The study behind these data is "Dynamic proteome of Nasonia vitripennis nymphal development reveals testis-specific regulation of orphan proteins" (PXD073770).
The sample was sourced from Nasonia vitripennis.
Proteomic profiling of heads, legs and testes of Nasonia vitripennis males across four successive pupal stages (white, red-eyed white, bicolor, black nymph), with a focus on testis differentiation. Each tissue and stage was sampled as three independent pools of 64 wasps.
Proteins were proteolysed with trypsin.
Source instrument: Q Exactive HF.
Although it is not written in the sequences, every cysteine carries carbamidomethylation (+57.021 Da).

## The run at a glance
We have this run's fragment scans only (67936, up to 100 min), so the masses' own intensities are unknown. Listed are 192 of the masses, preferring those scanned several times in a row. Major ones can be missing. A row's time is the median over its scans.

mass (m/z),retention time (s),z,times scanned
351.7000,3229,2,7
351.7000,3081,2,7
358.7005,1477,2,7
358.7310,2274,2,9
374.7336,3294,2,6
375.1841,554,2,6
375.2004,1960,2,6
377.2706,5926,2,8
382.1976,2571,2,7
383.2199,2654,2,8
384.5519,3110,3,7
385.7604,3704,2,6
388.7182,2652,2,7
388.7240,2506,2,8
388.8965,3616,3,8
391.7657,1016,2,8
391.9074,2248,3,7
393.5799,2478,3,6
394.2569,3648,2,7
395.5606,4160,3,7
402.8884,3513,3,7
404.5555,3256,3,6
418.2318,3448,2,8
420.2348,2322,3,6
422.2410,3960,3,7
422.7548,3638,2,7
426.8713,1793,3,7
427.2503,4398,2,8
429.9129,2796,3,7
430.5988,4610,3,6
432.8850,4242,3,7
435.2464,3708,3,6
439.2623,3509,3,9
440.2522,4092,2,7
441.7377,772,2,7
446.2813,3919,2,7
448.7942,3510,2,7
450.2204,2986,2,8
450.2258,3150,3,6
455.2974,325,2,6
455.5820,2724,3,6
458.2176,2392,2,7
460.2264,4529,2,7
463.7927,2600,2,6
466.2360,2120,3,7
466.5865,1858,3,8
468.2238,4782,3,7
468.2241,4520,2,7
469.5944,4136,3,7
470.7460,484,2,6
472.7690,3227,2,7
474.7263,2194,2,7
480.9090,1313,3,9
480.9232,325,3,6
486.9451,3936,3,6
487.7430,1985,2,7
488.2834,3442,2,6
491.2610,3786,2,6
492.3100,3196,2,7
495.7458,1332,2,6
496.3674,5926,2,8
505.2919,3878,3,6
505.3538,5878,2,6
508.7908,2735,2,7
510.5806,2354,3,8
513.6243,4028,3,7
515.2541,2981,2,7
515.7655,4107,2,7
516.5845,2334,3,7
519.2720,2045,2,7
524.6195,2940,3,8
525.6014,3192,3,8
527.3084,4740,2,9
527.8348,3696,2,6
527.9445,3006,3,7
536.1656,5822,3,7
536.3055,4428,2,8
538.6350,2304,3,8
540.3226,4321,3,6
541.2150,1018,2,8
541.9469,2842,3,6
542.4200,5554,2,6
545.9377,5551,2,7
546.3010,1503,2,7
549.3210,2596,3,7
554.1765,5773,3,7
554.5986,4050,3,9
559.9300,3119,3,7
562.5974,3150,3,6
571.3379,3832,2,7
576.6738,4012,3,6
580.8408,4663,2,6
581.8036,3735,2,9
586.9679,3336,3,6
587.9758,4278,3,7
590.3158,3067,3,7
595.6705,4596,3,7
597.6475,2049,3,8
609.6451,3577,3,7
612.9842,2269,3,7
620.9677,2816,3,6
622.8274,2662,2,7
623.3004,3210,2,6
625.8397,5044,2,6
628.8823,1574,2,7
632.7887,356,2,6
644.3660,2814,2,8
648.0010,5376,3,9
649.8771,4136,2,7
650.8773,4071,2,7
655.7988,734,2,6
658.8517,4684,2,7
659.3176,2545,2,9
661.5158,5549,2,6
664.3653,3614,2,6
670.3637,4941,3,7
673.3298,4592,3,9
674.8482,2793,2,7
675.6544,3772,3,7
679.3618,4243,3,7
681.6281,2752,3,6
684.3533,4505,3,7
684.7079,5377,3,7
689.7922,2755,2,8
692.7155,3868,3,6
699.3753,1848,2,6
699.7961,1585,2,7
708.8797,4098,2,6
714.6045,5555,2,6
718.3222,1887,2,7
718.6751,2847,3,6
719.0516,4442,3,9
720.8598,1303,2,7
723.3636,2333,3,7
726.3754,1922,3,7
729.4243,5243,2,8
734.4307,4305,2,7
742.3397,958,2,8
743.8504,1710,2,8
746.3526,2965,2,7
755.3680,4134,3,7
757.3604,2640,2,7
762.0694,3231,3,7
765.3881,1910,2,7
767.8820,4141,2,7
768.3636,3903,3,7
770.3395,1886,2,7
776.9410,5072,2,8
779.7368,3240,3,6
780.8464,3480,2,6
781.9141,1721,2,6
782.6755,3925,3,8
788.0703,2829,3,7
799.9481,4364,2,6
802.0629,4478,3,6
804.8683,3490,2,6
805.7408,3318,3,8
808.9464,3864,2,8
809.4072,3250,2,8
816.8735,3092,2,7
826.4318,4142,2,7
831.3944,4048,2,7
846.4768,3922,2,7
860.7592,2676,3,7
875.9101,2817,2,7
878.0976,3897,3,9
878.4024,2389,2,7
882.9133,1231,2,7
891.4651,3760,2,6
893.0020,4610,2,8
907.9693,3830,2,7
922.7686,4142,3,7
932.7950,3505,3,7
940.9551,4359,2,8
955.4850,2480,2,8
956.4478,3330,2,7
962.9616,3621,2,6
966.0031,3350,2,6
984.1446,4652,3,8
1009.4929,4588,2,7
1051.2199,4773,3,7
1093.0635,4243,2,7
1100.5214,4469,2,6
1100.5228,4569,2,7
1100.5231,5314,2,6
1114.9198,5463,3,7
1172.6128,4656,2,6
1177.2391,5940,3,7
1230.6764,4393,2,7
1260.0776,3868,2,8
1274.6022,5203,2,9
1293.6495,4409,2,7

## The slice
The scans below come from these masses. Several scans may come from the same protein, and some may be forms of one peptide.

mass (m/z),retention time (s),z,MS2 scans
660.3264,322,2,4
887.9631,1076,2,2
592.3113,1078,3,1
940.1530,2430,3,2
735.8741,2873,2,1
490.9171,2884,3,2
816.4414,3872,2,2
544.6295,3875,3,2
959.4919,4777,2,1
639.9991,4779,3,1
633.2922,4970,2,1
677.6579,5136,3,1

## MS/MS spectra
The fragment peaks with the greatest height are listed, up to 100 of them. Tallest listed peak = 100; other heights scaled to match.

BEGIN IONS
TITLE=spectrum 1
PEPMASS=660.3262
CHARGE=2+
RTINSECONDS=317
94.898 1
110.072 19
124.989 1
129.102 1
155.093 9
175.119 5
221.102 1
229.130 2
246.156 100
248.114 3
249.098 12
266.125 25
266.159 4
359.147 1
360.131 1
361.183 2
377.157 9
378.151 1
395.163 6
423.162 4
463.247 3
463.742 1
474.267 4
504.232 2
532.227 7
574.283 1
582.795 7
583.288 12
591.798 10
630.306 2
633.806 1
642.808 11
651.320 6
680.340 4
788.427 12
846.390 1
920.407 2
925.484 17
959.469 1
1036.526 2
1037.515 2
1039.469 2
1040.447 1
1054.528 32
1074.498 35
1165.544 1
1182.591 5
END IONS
ID: HQEHKGEIDAR, probability 99%
Source protein: Spectrin alpha chain (A0A7M7IPM5)
Peak labels: 246.156 y2, 1074.498 b9, 1054.528 y9, 266.125 b2, 110.072 imm(H), 925.484 y8, 788.427 y7, 249.098 b2-17, 583.288 y10-17^2, 591.798 y10^2, 377.157 b3-18, 582.795 y10-18^2, 532.227 b4, 651.320 precursor-18^2, 395.163 b3, 175.119 y1, 1182.591 y10, 474.267 y4, 266.159 HK internal, 463.247 y8^2, 248.114 b2-18, 361.183 y3, 1036.526 y9-18, 229.130 y2-17, 504.232 a4, 959.469 b8, 846.390 b7

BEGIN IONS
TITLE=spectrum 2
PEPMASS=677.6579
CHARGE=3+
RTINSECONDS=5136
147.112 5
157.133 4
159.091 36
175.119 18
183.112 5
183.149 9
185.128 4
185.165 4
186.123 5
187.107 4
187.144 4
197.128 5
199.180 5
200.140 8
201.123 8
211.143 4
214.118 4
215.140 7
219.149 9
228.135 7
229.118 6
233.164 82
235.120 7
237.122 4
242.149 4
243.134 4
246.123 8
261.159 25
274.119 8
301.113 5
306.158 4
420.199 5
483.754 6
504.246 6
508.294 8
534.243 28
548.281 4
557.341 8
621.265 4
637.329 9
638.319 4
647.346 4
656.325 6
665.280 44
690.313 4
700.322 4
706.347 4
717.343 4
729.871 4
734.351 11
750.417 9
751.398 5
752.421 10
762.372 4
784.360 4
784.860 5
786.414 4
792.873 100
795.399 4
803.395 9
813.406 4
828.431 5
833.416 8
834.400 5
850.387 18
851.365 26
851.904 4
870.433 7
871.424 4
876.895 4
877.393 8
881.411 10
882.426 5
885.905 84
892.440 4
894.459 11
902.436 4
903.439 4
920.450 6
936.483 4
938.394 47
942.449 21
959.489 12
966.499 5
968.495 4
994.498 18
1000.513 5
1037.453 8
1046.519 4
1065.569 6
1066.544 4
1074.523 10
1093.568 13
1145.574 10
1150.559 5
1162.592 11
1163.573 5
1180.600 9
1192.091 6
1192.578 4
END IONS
ID: FLADYRDLVSWMNNMR, probability 99%
Source protein: Spectrin alpha chain (A0A7M7IPM5)
Peak labels: 792.873 y12^2, 885.905 y14^2, 233.164 a2, 938.394 y7, 665.280 y5, 159.091 imm(W), 534.243 y4, 851.365 y6, 261.159 b2, 942.449 y15^2, 850.387 y13^2, 175.119 y1, 994.498 b8, 1093.568 b9, 1162.592 b10-18, 881.411 b7, 1180.600 b10, 246.123 SW-28 internal, 877.393 y14-17^2, 1037.453 y8, 201.123 DL-28 internal, 274.119 SW internal, 1065.569 a9, 229.118 DL internal, 966.499 a8, 1150.559 y9, 784.860 y12-17^2 isotope, 420.199 y3, 1163.573 b10-17, 876.895 y14-18^2, 157.133 LA-28 internal, 784.360 y12-17^2, 306.158 y2, 548.281 YRDL internal, 185.128 LA internal, 187.107 VS internal

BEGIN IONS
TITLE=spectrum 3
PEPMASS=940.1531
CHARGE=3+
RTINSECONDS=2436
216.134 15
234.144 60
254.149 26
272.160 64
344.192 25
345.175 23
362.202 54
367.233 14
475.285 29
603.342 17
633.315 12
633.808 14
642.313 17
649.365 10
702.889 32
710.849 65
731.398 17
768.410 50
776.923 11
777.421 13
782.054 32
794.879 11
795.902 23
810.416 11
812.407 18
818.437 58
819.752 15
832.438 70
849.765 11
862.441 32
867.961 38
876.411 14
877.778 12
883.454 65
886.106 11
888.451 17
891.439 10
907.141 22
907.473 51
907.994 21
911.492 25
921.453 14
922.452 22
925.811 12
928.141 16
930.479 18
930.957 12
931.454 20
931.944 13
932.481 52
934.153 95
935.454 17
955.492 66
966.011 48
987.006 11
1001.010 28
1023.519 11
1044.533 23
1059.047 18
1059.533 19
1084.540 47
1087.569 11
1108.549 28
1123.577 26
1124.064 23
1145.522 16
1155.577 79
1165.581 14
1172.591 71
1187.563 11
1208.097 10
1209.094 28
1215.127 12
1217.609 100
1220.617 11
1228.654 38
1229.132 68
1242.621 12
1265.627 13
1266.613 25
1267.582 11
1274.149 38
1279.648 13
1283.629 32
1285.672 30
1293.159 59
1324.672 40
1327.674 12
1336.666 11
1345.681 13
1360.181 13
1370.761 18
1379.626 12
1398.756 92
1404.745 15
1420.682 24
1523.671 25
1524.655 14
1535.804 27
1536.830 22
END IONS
ID: VATLSTEADRLAGIHQAEHSQQIQSK, probability 99%
Source protein: Spectrin alpha chain (A0A7M7IPM5)
Peak labels: 1217.609 y22^2, 934.153 precursor-18^3, 1398.756 b14, 1155.577 y10, 1172.591 b22^2, 832.438 b16^2, 1229.132 b23^2, 955.492 y8, 883.454 y24^3, 710.849 y12^2, 272.160 b3, 234.144 y2, 1293.159 b24^2, 818.437 y7, 362.202 y3, 932.481 b18^2, 768.410 b15^2, 966.011 y17^2, 1084.540 y9, 1324.672 y24^2, 867.961 b17^2, 1228.654 b12, 1274.149 y23^2, 1283.629 y11, 1285.672 b13, 475.285 y4, 1209.094 y22-17^2, 1001.010 b19^2, 1108.549 b21^2, 1535.804 b15, 254.149 b3-18, 1123.577 y20^2, 1266.613 y11-17, 344.192 y3-18, 1420.682 y12, 795.902 y14^2, 345.175 y3-17, 1044.533 b10, 1370.761 a14, 1059.047 y19^2, 642.313 y11^2, 603.342 y5, 731.398 y6, 216.134 y2-18, 633.808 y11-17^2, 367.233 b4-18, 1165.581 y21-17^2, 1265.627 y11-18, 1360.181 y25^2, 1327.674 b25-18^2, 633.315 y11-18^2, 849.765 y23^3, 1023.519 y18^2, 1220.617 b23-17^2, 1336.666 b25^2

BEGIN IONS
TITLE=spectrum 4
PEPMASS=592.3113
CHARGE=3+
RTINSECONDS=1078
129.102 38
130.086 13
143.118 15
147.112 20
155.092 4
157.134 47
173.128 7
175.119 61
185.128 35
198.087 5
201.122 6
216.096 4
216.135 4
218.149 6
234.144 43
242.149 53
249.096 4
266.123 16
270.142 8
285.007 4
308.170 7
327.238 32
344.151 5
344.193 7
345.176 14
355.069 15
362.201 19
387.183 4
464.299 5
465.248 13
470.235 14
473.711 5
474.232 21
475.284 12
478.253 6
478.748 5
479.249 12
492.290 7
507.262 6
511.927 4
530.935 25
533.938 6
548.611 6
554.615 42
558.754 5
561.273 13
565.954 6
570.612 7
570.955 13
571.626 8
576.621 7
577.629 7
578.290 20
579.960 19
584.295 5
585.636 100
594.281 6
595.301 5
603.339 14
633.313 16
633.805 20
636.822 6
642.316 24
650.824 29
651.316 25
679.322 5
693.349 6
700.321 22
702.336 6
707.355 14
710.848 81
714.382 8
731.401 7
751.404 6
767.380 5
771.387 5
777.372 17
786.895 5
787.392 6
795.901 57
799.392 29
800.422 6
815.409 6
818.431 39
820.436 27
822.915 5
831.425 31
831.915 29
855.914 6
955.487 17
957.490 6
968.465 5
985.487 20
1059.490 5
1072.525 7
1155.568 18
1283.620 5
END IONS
Against scan 3, this peptide measures about 1043.53 Da lighter. Recurring here: that scan's y6, y7, y8, y10, y11, y11^2, y12^2 and y14^2. Shifted by that mass, divided by the ion's charge: scan 3's b12 to 185.128 (b2 here), b13 to 242.149 (b3 here), b15 to 492.290 (b5 here), b19^2 to 479.249 (b9^2 here), b22^2 to 650.824 (b12^2 here).
ID: LAGIHQAEHSQQIQSK, probability 99%
Source protein: Spectrin alpha chain (A0A7M7IPM5)
Peak labels: 710.848 y12^2, 795.901 y14^2, 242.149 b3, 157.134 a2, 234.144 y2, 554.615 y15^3, 818.431 y7, 129.102 y1-18, 185.128 b2, 831.425 y15^2, 650.824 b12^2, 820.436 b8, 530.935 y14^3, 642.316 y11^2, 578.290 y10^2, 633.805 y11-17^2, 147.112 y1, 362.201 y3, 1155.568 y10, 955.487 y8, 633.313 y11-18^2, 266.123 HQ internal, 345.176 y3-17, 603.339 y5, 470.235 b9-18^2, 707.355 b13^2, 130.086 y1-17, 479.249 b9^2, 475.284 y4, 714.382 y6-17, 731.401 y6, 308.170 GIH internal, 344.193 y3-18, 492.290 b5, 800.422 y7-18, 787.392 y14-17^2, 478.253 y8^2, 702.336 y12-17^2, 957.490 b9, 786.895 y14-18^2, 822.915 y15-17^2, 464.299 a5, 1283.620 y11, 767.380 y13^2, 771.387 b14^2, 198.087 SQ-18 internal, 216.096 SQ internal, 511.927 y13^3, 216.135 y2-18

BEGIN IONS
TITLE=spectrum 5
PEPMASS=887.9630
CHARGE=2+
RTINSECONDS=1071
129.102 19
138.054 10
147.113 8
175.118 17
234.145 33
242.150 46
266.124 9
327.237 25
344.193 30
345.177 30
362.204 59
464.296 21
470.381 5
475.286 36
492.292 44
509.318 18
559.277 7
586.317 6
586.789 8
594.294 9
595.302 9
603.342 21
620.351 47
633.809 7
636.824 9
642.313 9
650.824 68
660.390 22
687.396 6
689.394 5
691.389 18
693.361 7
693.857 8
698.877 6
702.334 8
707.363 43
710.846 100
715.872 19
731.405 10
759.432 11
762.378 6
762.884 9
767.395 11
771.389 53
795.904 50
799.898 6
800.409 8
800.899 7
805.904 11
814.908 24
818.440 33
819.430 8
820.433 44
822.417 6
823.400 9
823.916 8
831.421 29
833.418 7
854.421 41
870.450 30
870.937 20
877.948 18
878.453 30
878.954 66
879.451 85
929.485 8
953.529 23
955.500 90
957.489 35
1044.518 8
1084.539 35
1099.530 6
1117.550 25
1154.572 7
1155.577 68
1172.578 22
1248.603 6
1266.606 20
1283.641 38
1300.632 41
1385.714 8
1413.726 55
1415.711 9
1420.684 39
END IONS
Same neutral mass as scan 4, at another charge and at about the same time. Recurring here: that scan's y8, y10, y11, y11^2, y12^2, y13^2, y14^2 and y15^2.
ID: LAGIHQAEHSQQIQSK, probability 99%
Source protein: Spectrin alpha chain (A0A7M7IPM5)
Peak labels: 710.846 y12^2, 955.500 y8, 879.451 precursor-17^2, 650.824 b12^2, 1155.577 y10, 878.954 precursor-18^2, 362.204 y3, 1413.726 b13, 771.389 b14^2, 795.904 y14^2, 620.351 b6, 242.150 b3, 492.292 b5, 820.433 b8, 707.363 b13^2, 1300.632 b12, 1420.684 y12, 1283.641 y11, 475.286 y4, 957.489 b9, 1084.539 y9, 818.440 y7, 234.145 y2, 344.193 y3-18, 345.177 y3-17, 831.421 y15^2, 814.908 b15^2, 1172.578 b11, 464.296 a5, 603.342 y5, 1266.606 y11-17, 129.102 y1-18, 691.389 b7, 767.395 y13^2, 805.904 b15-18^2, 731.405 y6, 266.124 HQ internal, 642.313 y11^2, 762.884 b14-17^2, 1044.518 b10, 586.789 b11^2, 702.334 y12-17^2, 147.113 y1, 1154.572 b11-18, 633.809 y11-17^2, 586.317 y5-17, 822.417 y15-18^2, 762.378 b14-18^2

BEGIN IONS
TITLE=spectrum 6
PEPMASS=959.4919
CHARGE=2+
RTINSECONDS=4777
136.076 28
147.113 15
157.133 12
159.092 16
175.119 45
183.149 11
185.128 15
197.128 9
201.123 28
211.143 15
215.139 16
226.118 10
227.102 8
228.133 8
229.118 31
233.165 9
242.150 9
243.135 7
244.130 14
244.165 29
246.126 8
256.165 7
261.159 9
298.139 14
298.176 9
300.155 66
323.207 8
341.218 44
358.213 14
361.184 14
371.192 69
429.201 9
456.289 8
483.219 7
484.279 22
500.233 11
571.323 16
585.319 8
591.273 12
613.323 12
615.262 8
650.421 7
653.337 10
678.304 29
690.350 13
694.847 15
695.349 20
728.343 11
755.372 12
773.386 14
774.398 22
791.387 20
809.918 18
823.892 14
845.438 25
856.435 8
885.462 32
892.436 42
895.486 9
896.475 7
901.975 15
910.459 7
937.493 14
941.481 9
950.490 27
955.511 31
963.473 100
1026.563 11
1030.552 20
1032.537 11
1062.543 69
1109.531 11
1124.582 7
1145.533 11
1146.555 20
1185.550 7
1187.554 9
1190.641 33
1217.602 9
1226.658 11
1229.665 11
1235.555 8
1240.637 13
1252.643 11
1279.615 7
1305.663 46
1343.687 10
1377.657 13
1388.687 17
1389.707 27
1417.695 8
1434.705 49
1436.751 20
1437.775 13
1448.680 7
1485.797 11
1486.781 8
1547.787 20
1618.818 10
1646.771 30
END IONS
ID: DLAALEDKVATLSTEADR, probability 99%
Source protein: Spectrin alpha chain (A0A7M7IPM5)
Peak labels: 963.473 y9, 1062.543 y10, 371.192 b4, 300.155 b3, 1434.705 y13, 1305.663 y12, 175.119 y1, 892.436 y8, 1190.641 y11, 229.118 b2, 955.511 b9, 678.304 y6, 201.123 a2, 950.490 precursor-18^2, 845.438 y16^2, 484.279 b5, 774.398 y14^2, 791.387 y7, 1547.787 y14, 809.918 y15^2, 215.139 TL internal, 185.128 LA internal, 901.975 y17^2, 244.130 DK internal, 937.493 b9-18, 361.184 y3, 773.386 y7-18, 613.323 b6, 157.133 LA-28 internal, 591.273 y5, 728.343 b7, 1618.818 y15, 653.337 y12^2, 429.201 ALED internal, 197.128 TL-18 internal, 1417.695 y13-17, 856.435 b8, 256.165 LAA internal, 243.135 LE internal

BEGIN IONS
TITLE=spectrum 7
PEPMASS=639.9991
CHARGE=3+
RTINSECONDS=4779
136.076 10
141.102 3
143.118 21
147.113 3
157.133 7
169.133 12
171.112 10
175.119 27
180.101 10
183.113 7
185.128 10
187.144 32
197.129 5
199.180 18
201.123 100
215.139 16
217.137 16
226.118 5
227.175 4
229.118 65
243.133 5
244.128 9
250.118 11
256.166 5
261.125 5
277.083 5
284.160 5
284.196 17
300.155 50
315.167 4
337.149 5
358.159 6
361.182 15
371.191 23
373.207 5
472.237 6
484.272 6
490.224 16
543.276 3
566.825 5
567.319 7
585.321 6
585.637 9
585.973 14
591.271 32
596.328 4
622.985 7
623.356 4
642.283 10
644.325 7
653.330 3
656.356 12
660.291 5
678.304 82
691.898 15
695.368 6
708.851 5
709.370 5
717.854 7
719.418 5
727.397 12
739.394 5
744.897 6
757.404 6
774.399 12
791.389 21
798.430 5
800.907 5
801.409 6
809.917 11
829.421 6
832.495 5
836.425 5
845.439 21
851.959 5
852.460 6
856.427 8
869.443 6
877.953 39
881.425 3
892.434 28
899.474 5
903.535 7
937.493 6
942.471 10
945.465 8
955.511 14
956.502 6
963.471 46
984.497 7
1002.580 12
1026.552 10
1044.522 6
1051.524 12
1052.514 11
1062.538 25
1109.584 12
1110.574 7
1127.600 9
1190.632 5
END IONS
The same neutral mass as scan 6, at another charge and at about the same time. The peaks in common include that scan's y8, y9, y10, y11, y12^2, y14^2, y15^2 and y16^2.
ID: DLAALEDKVATLSTEADR, probability 99%
Source protein: Spectrin alpha chain (A0A7M7IPM5)
Peak labels: 201.123 a2, 678.304 y6, 229.118 b2, 300.155 b3, 963.471 y9, 187.144 TL-28 internal, 591.271 y5, 892.434 y8, 175.119 y1, 1062.538 y10, 371.191 b4, 791.389 y7, 143.118 VA-28 internal, 845.439 y16^2, 490.224 y4, 215.139 TL internal, 361.182 y3, 955.511 b9, 774.399 y14^2, 1109.584 b11-18, 809.917 y15^2, 171.112 VA internal, 1026.552 b10, 185.128 LA internal, 1127.600 b11, 244.128 DK internal, 945.465 y9-18, 157.133 LA-28 internal, 644.325 y12-18^2, 1110.574 b11-17, 717.854 y13^2, 472.237 EDKV internal, 937.493 b9-18, 484.272 b5, 801.409 y15-17^2, 1044.522 y10-18, 358.159 LED internal, 836.425 y16-18^2, 197.129 TL-18 internal, 660.291 y6-18, 373.207 ATLS internal, 256.166 LAA internal, 800.907 y15-18^2, 1190.632 y11, 708.851 y13-18^2, 243.133 LE internal, 653.330 y12^2

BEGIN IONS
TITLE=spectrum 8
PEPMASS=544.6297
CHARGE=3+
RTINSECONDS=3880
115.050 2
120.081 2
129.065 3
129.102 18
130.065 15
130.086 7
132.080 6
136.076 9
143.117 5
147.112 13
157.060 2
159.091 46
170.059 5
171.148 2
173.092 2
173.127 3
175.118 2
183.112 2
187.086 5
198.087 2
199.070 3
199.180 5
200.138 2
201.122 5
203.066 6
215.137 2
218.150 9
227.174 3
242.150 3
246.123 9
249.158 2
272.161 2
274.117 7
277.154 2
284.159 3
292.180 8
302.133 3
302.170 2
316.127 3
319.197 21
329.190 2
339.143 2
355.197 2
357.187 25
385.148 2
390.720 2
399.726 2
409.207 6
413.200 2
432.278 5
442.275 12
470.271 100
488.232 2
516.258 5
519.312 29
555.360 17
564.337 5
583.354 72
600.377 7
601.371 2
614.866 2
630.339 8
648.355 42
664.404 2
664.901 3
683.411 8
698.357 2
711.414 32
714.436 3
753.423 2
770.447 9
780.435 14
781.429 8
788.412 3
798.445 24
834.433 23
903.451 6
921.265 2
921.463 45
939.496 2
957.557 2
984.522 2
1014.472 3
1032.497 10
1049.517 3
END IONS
ID: RAEILQSWESLTAK, probability 99%
Source protein: Spectrin alpha chain (A0A7M7IPM5)
Peak labels: 470.271 b4, 583.354 b5, 159.091 imm(W), 921.463 y8, 648.355 y6, 711.414 b6, 519.312 y5, 357.187 b3, 798.445 b7, 834.433 y7, 319.197 y3, 129.102 y1-18, 555.360 a5, 780.435 b7-18, 147.112 y1, 442.275 a4, 1032.497 y9-17, 218.150 y2, 246.123 SW-28 internal, 770.447 a7, 630.339 y6-18, 292.180 b5^2, 130.086 y1-17, 274.117 SW internal, 903.451 y8-18, 409.207 y7-17^2, 199.180 IL-28 internal, 516.258 y9-18^2, 201.122 y2-17, 432.278 y4, 227.174 IL internal, 316.127 WE internal, 1049.517 y9, 242.150 LQ internal, 173.092 TA internal, 984.522 b8, 200.138 y2-18, 302.170 y3-17, 329.190 a3, 399.726 b7^2, 215.137 LT internal, 390.720 b7-18^2

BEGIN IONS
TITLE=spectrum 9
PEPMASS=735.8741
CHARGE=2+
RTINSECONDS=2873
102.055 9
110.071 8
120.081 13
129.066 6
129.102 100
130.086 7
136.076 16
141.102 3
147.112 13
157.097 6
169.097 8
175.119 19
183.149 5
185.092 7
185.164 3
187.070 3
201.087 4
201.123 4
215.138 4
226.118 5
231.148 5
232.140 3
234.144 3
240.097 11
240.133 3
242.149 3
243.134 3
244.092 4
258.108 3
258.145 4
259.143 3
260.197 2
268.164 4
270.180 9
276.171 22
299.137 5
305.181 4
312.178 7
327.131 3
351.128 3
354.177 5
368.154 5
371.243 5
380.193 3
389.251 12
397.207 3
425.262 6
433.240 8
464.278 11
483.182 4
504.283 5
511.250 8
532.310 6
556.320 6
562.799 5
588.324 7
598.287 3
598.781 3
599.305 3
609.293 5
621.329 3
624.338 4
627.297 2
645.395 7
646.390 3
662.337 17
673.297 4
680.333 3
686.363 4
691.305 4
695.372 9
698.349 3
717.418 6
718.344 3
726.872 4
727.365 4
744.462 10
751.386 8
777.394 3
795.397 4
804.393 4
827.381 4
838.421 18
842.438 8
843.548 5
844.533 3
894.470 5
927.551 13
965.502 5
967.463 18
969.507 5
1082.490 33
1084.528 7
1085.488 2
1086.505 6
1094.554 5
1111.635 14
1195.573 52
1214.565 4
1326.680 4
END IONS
ID: FKLDESYYLHR, probability 99%
Source protein: Spectrin alpha chain (A0A7M7IPM5)
Peak labels: 1195.573 y9, 1082.490 y8, 276.171 b2, 175.119 y1, 967.463 y7, 838.421 y6, 662.337 y10^2, 136.076 imm(Y), 120.081 imm(F), 389.251 b3, 102.055 imm(E), 110.071 imm(H), 751.386 y5, 312.178 y2, 588.324 y4, 425.262 y3, 371.243 b3-18, 504.283 b4, 726.872 precursor-18^2, 727.365 precursor-17^2, 598.287 y9^2, 259.143 b2-17
Another precursor seems to contribute: APVPQQSSVAEPSPLAEKLEK (3+, m/z 735.73): 147.112 y1, 169.097 b2, 268.164 b3, 717.418 y6, 795.397 b8, 894.470 b9, 927.551 y8, 965.502 b10, 1094.554 b11, 1111.635 y10

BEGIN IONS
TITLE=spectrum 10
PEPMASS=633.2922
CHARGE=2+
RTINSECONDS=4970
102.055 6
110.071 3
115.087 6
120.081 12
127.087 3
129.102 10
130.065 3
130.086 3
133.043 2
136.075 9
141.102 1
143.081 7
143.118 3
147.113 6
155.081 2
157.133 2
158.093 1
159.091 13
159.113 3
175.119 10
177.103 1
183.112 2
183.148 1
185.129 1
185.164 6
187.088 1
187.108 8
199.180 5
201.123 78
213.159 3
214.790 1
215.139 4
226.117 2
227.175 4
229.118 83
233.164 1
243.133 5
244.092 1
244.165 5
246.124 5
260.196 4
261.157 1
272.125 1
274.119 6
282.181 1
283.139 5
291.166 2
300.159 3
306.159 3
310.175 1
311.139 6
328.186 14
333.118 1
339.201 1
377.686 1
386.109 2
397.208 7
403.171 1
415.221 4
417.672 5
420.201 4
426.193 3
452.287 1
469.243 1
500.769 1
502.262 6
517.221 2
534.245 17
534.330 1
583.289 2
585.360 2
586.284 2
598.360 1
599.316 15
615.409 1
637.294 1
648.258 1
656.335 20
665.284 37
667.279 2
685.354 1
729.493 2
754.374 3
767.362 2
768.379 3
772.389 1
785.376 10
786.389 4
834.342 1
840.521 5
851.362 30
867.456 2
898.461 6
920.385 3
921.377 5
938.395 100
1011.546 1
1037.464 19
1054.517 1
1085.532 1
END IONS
Compared with scan 2, the neutral mass is about 765.38 Da lighter. Shared peaks include scan 2's y1, y2, y3, y4, y5, y6, y7 and y8. Moved by the same mass: scan 2's b8 to 229.118 (b2 here), b9 to 328.186 (b3 here), b10 to 415.221 (b4 here).
ID: DLVSWMNNMR, probability 99%
Source protein: Spectrin alpha chain (A0A7M7IPM5)
Peak labels: 938.395 y7, 229.118 b2, 201.123 a2, 665.284 y5, 851.362 y6, 1037.464 y8, 534.245 y4, 328.186 b3, 159.091 imm(W), 175.119 y1, 187.108 VS internal, 397.208 b4-18, 274.119 SW internal, 185.164 LV-28 internal, 417.672 y6-17^2, 921.377 y7-17, 246.124 SW-28 internal, 415.221 b4, 420.201 y3, 306.159 y2, 920.385 y7-18, 159.113 VS-28 internal, 213.159 LV internal, 517.221 y4-17, 583.289 b5-18, 834.342 y6-17, 648.258 y5-17, 310.175 b3-18, 158.093 y1-17, 403.171 y3-17
Another precursor seems to contribute: AAEGSGLVSILLEGPPNSGK (3+, m/z 632.67): 143.081 b2, 147.113 y1, 272.125 b3, 291.166 y3, 502.262 y5, 586.284 b7, 599.316 y6, 656.335 y7, 685.354 b8, 785.376 y8, 898.461 y9, 1011.546 y10

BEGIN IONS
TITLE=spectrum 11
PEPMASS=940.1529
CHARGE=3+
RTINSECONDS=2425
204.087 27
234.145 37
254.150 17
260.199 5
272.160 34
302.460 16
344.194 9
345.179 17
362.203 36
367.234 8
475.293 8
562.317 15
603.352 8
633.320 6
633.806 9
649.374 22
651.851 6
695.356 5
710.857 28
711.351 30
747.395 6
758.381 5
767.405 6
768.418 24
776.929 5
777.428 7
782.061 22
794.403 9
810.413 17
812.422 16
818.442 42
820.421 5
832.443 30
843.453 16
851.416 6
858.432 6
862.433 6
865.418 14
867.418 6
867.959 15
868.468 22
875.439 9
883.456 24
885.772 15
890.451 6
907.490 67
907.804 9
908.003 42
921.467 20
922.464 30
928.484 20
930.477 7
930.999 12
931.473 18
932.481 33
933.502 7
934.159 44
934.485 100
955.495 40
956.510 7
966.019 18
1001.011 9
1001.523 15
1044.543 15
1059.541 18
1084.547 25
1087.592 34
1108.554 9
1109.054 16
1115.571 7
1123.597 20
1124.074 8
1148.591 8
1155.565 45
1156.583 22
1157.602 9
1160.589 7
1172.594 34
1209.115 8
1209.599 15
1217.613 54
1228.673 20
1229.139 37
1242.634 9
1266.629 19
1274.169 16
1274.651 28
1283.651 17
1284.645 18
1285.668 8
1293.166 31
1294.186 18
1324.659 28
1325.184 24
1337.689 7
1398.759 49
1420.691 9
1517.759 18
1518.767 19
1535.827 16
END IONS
Same precursor as scan 3 and at about the same time. Shared peaks include scan 3's y11, y12, y12^2, y17^2, y22^2, y23^2, y24^2 and y24^3.
ID: VATLSTEADRLAGIHQAEHSQQIQSK, probability 99%
Source protein: Spectrin alpha chain (A0A7M7IPM5)
Peak labels: 934.485 precursor-17^3, 1217.613 y22^2, 1398.759 b14, 1155.565 y10, 934.159 precursor-18^3, 818.442 y7, 955.495 y8, 1229.139 b23^2, 234.145 y2, 362.203 y3, 1172.594 b22^2, 272.160 b3, 932.481 b18^2, 1293.166 b24^2, 832.443 b16^2, 1324.659 y24^2, 710.857 y12^2, 1084.547 y9, 883.456 y24^3, 768.418 b15^2, 868.468 b17^2 isotope, 1228.673 b12, 1518.767 b15-17, 1266.629 y11-17, 966.019 y17^2, 1284.645 b24-17^2, 1283.651 y11, 345.179 y3-17, 254.150 b3-18, 1535.827 b15, 1109.054 b21^2 isotope, 1274.169 y23^2, 1044.543 b10, 867.959 b17^2, 1420.691 y12, 1108.554 b21^2, 1001.011 b19^2, 344.194 y3-18, 633.806 y11-17^2, 1157.602 b11, 1285.668 b13, 1209.115 y22-17^2, 367.234 b4-18, 475.293 y4, 603.352 y5, 633.320 y11-18^2, 767.405 y13^2, 758.381 y13-18^2

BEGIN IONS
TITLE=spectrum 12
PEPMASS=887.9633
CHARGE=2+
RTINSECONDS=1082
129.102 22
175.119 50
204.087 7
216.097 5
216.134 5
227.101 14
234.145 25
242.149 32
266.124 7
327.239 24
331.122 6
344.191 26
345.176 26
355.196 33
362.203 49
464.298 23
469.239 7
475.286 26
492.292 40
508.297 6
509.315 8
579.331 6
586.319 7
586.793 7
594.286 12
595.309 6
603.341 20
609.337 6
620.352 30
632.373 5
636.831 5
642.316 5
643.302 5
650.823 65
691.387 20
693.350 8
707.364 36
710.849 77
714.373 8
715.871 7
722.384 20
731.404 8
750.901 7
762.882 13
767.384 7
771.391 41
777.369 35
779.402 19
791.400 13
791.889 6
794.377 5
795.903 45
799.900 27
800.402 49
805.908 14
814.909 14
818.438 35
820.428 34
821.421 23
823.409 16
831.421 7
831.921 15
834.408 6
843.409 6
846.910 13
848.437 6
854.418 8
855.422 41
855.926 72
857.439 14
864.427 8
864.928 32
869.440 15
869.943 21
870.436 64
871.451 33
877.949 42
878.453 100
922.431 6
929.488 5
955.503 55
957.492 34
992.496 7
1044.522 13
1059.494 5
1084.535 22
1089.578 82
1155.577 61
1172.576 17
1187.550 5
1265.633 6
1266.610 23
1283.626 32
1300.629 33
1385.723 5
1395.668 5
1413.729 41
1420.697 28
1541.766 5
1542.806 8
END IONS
Same neutral mass as scan 4, in a different charge state and at about the same time. Recurring here: scan 4's y8, y10, y11, y11^2, y12^2, y13^2, y14^2 and y15^2.
ID: LAGIHQAEHSQQIQSK, probability 99%
Source protein: Spectrin alpha chain (A0A7M7IPM5)
Peak labels: 710.849 y12^2, 650.823 b12^2, 1155.577 y10, 955.503 y8, 362.203 y3, 795.903 y14^2, 1413.729 b13, 771.391 b14^2, 492.292 b5, 707.364 b13^2, 818.438 y7, 820.428 b8, 957.492 b9, 1300.629 b12, 1283.626 y11, 242.149 b3, 620.352 b6, 1420.697 y12, 344.191 y3-18, 345.176 y3-17, 475.286 y4, 234.145 y2, 464.298 a5, 1266.610 y11-17, 1084.535 y9, 129.102 y1-18, 691.387 b7, 603.341 y5, 1172.576 b11, 805.908 b15-18^2, 814.909 b15^2, 762.882 b14-17^2, 1044.522 b10, 731.404 y6, 714.373 y6-17, 767.384 y13^2, 586.793 b11^2, 586.319 y5-17, 266.124 HQ internal, 469.239 y8-18^2, 831.421 y15^2, 1265.633 y11-18, 1385.723 a13, 929.488 a9, 216.134 y2-18, 216.097 SQ internal, 642.316 y11^2, 1541.766 b14
Another precursor seems to contribute: SENPEKPGQEVAPVHR (2+, m/z 887.45): 175.119 y1, 331.122 b3, 508.297 y4, 579.331 y5, 1089.578 y10

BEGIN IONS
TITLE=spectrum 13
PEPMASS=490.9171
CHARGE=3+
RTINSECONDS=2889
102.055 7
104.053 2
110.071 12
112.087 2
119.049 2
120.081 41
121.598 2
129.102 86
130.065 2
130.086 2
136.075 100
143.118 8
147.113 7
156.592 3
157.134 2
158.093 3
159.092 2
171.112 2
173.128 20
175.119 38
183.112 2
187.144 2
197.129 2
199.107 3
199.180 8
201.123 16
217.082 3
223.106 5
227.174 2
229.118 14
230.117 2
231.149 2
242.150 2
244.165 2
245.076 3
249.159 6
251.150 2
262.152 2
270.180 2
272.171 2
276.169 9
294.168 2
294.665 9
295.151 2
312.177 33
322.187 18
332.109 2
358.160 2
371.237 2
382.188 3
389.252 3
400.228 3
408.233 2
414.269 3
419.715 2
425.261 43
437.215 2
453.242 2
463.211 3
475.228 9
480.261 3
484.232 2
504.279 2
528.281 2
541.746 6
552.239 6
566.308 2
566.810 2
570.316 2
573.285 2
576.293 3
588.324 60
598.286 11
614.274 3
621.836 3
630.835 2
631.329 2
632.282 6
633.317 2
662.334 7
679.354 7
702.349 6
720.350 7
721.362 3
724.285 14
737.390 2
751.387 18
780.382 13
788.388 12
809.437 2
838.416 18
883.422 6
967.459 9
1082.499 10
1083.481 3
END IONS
The same neutral mass as scan 9, in a different charge state and at about the same time. Recurring here: that scan's y2, y3, y4, y5, y6, y7, y9^2 and y10^2.
ID: FKLDESYYLHR, probability 99%
Source protein: Spectrin alpha chain (A0A7M7IPM5)
Peak labels: 136.075 imm(Y), 588.324 y4, 425.261 y3, 120.081 imm(F), 175.119 y1, 312.177 y2, 751.387 y5, 838.416 y6, 201.123 LD-28 internal, 229.118 LD internal, 110.071 imm(H), 598.286 y9^2, 475.228 y7-18^2, 294.665 y4^2, 967.459 y7, 276.169 b2, 662.334 y10^2, 102.055 imm(E), 720.350 b6, 541.746 y8^2, 883.422 b7, 702.349 b6-18, 245.076 DE internal, 217.082 ES internal, 389.252 b3, 158.093 y1-17, 156.592 y2^2, 251.150 LH internal, 332.109 DES internal, 371.237 b3-18, 504.279 b4, 570.316 y4-18, 358.160 LDE internal, 633.317 b5, 294.168 y2-18, 484.232 y7^2, 408.233 y3-17, 295.151 y2-17, 419.715 y6^2, 112.087 imm(R-17)

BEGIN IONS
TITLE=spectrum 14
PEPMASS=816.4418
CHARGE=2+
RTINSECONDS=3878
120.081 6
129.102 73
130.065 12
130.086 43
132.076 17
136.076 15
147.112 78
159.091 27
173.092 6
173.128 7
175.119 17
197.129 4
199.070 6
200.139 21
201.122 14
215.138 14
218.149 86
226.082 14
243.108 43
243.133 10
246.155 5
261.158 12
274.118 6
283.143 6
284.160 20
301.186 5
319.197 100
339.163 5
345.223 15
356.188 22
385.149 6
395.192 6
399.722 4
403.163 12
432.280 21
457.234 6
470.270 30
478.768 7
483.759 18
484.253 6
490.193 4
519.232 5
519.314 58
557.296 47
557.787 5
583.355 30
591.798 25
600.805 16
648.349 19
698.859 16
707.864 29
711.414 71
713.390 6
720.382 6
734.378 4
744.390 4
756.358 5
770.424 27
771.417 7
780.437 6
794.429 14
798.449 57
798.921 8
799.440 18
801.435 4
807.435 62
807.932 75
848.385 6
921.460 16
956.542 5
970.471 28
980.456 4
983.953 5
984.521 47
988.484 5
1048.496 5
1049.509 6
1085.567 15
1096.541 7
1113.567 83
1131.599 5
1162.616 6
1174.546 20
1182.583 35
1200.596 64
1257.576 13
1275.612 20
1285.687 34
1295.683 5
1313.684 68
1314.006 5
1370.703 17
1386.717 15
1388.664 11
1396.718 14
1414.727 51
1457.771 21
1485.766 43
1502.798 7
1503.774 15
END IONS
Same neutral mass as scan 8, at another charge and at about the same time. Shared peaks include that scan's b8, y1, y2, y3, y4, y5, y6 and y8.
ID: RAEILQSWESLTAK, probability 99%
Source protein: Spectrin alpha chain (A0A7M7IPM5)
Peak labels: 319.197 y3, 218.149 y2, 1113.567 b9, 147.112 y1, 807.932 precursor-17^2, 129.102 y1-18, 711.414 b6, 1313.684 b11, 1200.596 b10, 807.435 precursor-18^2, 519.314 y5, 798.449 b7, 1414.727 b12, 984.521 b8, 130.086 y1-17, 1485.766 b13, 1182.583 b10-18, 1285.687 a11, 583.355 b5, 470.270 b4, 707.864 b12^2, 159.091 imm(W), 591.798 b10-18^2, 1457.771 y13-18, 432.280 y4, 200.139 y2-18, 648.349 y6, 483.759 b8-18^2, 921.460 y8, 698.859 b12-18^2, 600.805 b10^2, 1386.717 y12-18, 1085.567 a9, 1396.718 b12-18, 201.122 y2-17, 215.138 LT internal, 403.163 SWE internal, 243.133 EI internal, 1096.541 b9-17, 385.149 SWE-18 internal, 173.092 TA internal, 484.253 b8-17^2, 274.118 SW internal, 1162.616 y10, 780.437 b7-18, 301.186 y3-18, 1295.683 b11-18, 490.193 SWES internal, 734.378 b13-18^2, 399.722 b7^2, 197.129 LT-18 internal

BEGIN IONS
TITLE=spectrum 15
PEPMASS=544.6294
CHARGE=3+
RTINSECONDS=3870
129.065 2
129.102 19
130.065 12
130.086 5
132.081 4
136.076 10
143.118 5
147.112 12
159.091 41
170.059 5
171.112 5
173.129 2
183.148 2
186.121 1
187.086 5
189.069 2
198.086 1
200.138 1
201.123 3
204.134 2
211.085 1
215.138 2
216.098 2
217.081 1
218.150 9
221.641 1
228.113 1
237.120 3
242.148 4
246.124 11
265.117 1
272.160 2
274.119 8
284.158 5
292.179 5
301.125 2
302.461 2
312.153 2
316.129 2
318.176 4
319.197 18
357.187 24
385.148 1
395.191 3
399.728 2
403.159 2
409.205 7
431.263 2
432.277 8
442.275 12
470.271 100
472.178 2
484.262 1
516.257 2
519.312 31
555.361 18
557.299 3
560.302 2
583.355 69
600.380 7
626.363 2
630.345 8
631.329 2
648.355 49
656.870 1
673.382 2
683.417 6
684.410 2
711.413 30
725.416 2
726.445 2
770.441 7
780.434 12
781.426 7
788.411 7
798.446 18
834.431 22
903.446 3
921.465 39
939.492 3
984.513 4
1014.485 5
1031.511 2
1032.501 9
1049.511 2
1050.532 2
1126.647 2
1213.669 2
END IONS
The same precursor as scan 8 and at about the same time. The peaks in common include scan 8's y1, y2, y3, y4, y5, y6, y7 and y8.
ID: RAEILQSWESLTAK, probability 99%
Source protein: Spectrin alpha chain (A0A7M7IPM5)
Peak labels: 470.271 b4, 583.355 b5, 648.355 y6, 159.091 imm(W), 921.465 y8, 519.312 y5, 711.413 b6, 357.187 b3, 834.431 y7, 129.102 y1-18, 798.446 b7, 319.197 y3, 555.361 a5, 780.434 b7-18, 147.112 y1, 442.275 a4, 246.124 SW-28 internal, 218.150 y2, 1032.501 y9-17, 274.119 SW internal, 630.345 y6-18, 432.277 y4, 781.426 b7-17, 409.205 y7-17^2, 683.417 a6, 292.179 b5^2, 130.086 y1-17, 242.148 LQ internal, 201.123 y2-17, 216.098 QS internal, 399.728 b7^2, 316.129 WE internal, 215.138 LT internal, 516.257 y9-18^2, 631.329 y6-17, 403.159 SWE internal, 1031.511 y9-18, 200.138 y2-18, 217.081 ES internal, 385.148 SWE-18 internal, 198.086 QS-18 internal

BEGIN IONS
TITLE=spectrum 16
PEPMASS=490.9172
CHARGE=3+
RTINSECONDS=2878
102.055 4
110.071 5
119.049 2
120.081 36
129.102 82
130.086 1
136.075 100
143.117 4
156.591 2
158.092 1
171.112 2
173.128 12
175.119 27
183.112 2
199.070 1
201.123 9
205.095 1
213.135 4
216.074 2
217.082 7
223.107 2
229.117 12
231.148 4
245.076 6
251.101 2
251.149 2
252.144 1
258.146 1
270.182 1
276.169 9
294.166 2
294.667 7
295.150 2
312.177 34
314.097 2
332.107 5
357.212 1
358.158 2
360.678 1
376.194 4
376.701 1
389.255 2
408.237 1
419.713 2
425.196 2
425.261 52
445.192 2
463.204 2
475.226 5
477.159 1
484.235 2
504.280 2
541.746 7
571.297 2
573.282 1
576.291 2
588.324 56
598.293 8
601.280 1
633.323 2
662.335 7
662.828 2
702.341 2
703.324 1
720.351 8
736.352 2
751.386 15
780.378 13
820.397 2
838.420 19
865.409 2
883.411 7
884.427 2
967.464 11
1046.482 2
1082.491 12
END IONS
The same precursor as scan 13 and at about the same time. Shared peaks include scan 13's y5, y6, y6^2, y7, y7^2, y8^2, y9^2 and y10^2.
ID: FKLDESYYLHR, probability 99%
Source protein: Spectrin alpha chain (A0A7M7IPM5)
Peak labels: 136.075 imm(Y), 588.324 y4, 425.261 y3, 120.081 imm(F), 312.177 y2, 175.119 y1, 838.420 y6, 751.386 y5, 229.117 LD internal, 1082.491 y8, 967.464 y7, 276.169 b2, 201.123 LD-28 internal, 598.293 y9^2, 720.351 b6, 541.746 y8^2, 294.667 y4^2, 217.082 ES internal, 662.335 y10^2, 883.411 b7, 245.076 DE internal, 110.071 imm(H), 332.107 DES internal, 475.226 y7-18^2, 213.135 y3^2, 376.194 y5^2, 102.055 imm(E), 1046.482 b8, 865.409 b7-18, 223.107 SY-28 internal, 156.591 y2^2, 295.150 y2-17, 419.713 y6^2, 358.158 LDE internal, 504.280 b4, 702.341 b6-18, 571.297 y4-17, 445.192 LDES internal, 484.235 y7^2, 820.397 y6-18, 251.149 LH internal, 389.255 b3, 314.097 DES-18 internal, 251.101 SY internal, 633.323 b5, 294.166 y2-18, 360.678 b6^2, 703.324 b6-17, 408.237 y3-17, 357.212 KLD internal, 158.092 y1-17, 199.070 ES-18 internal

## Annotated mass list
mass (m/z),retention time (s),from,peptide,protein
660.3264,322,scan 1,HQEHKGEIDAR,Spectrin alpha chain (A0A7M7IPM5)
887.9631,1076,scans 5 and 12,LAGIHQAEHSQQIQSK,Spectrin alpha chain (A0A7M7IPM5)
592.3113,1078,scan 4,LAGIHQAEHSQQIQSK,Spectrin alpha chain (A0A7M7IPM5)
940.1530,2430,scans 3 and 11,VATLSTEADRLAGIHQAEHSQQIQSK,Spectrin alpha chain (A0A7M7IPM5)
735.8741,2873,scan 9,FKLDESYYLHR,Spectrin alpha chain (A0A7M7IPM5)
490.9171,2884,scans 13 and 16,FKLDESYYLHR,Spectrin alpha chain (A0A7M7IPM5)
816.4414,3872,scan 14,RAEILQSWESLTAK,Spectrin alpha chain (A0A7M7IPM5)
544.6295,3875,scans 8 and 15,RAEILQSWESLTAK,Spectrin alpha chain (A0A7M7IPM5)
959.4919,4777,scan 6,DLAALEDKVATLSTEADR,Spectrin alpha chain (A0A7M7IPM5)
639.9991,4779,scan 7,DLAALEDKVATLSTEADR,Spectrin alpha chain (A0A7M7IPM5)
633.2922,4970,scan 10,DLVSWMNNMR,Spectrin alpha chain (A0A7M7IPM5)
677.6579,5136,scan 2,FLADYRDLVSWMNNMR,Spectrin alpha chain (A0A7M7IPM5)

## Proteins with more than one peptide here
- Scans 1, 2, 3, 4, 5, 6, 7, 8, 9, 10, 11, 12, 13, 14, 15 and 16: 8 peptides of Spectrin alpha chain (A0A7M7IPM5). These scans cover residues 307-354, 360-386 and 408-418 of its 2436 residues.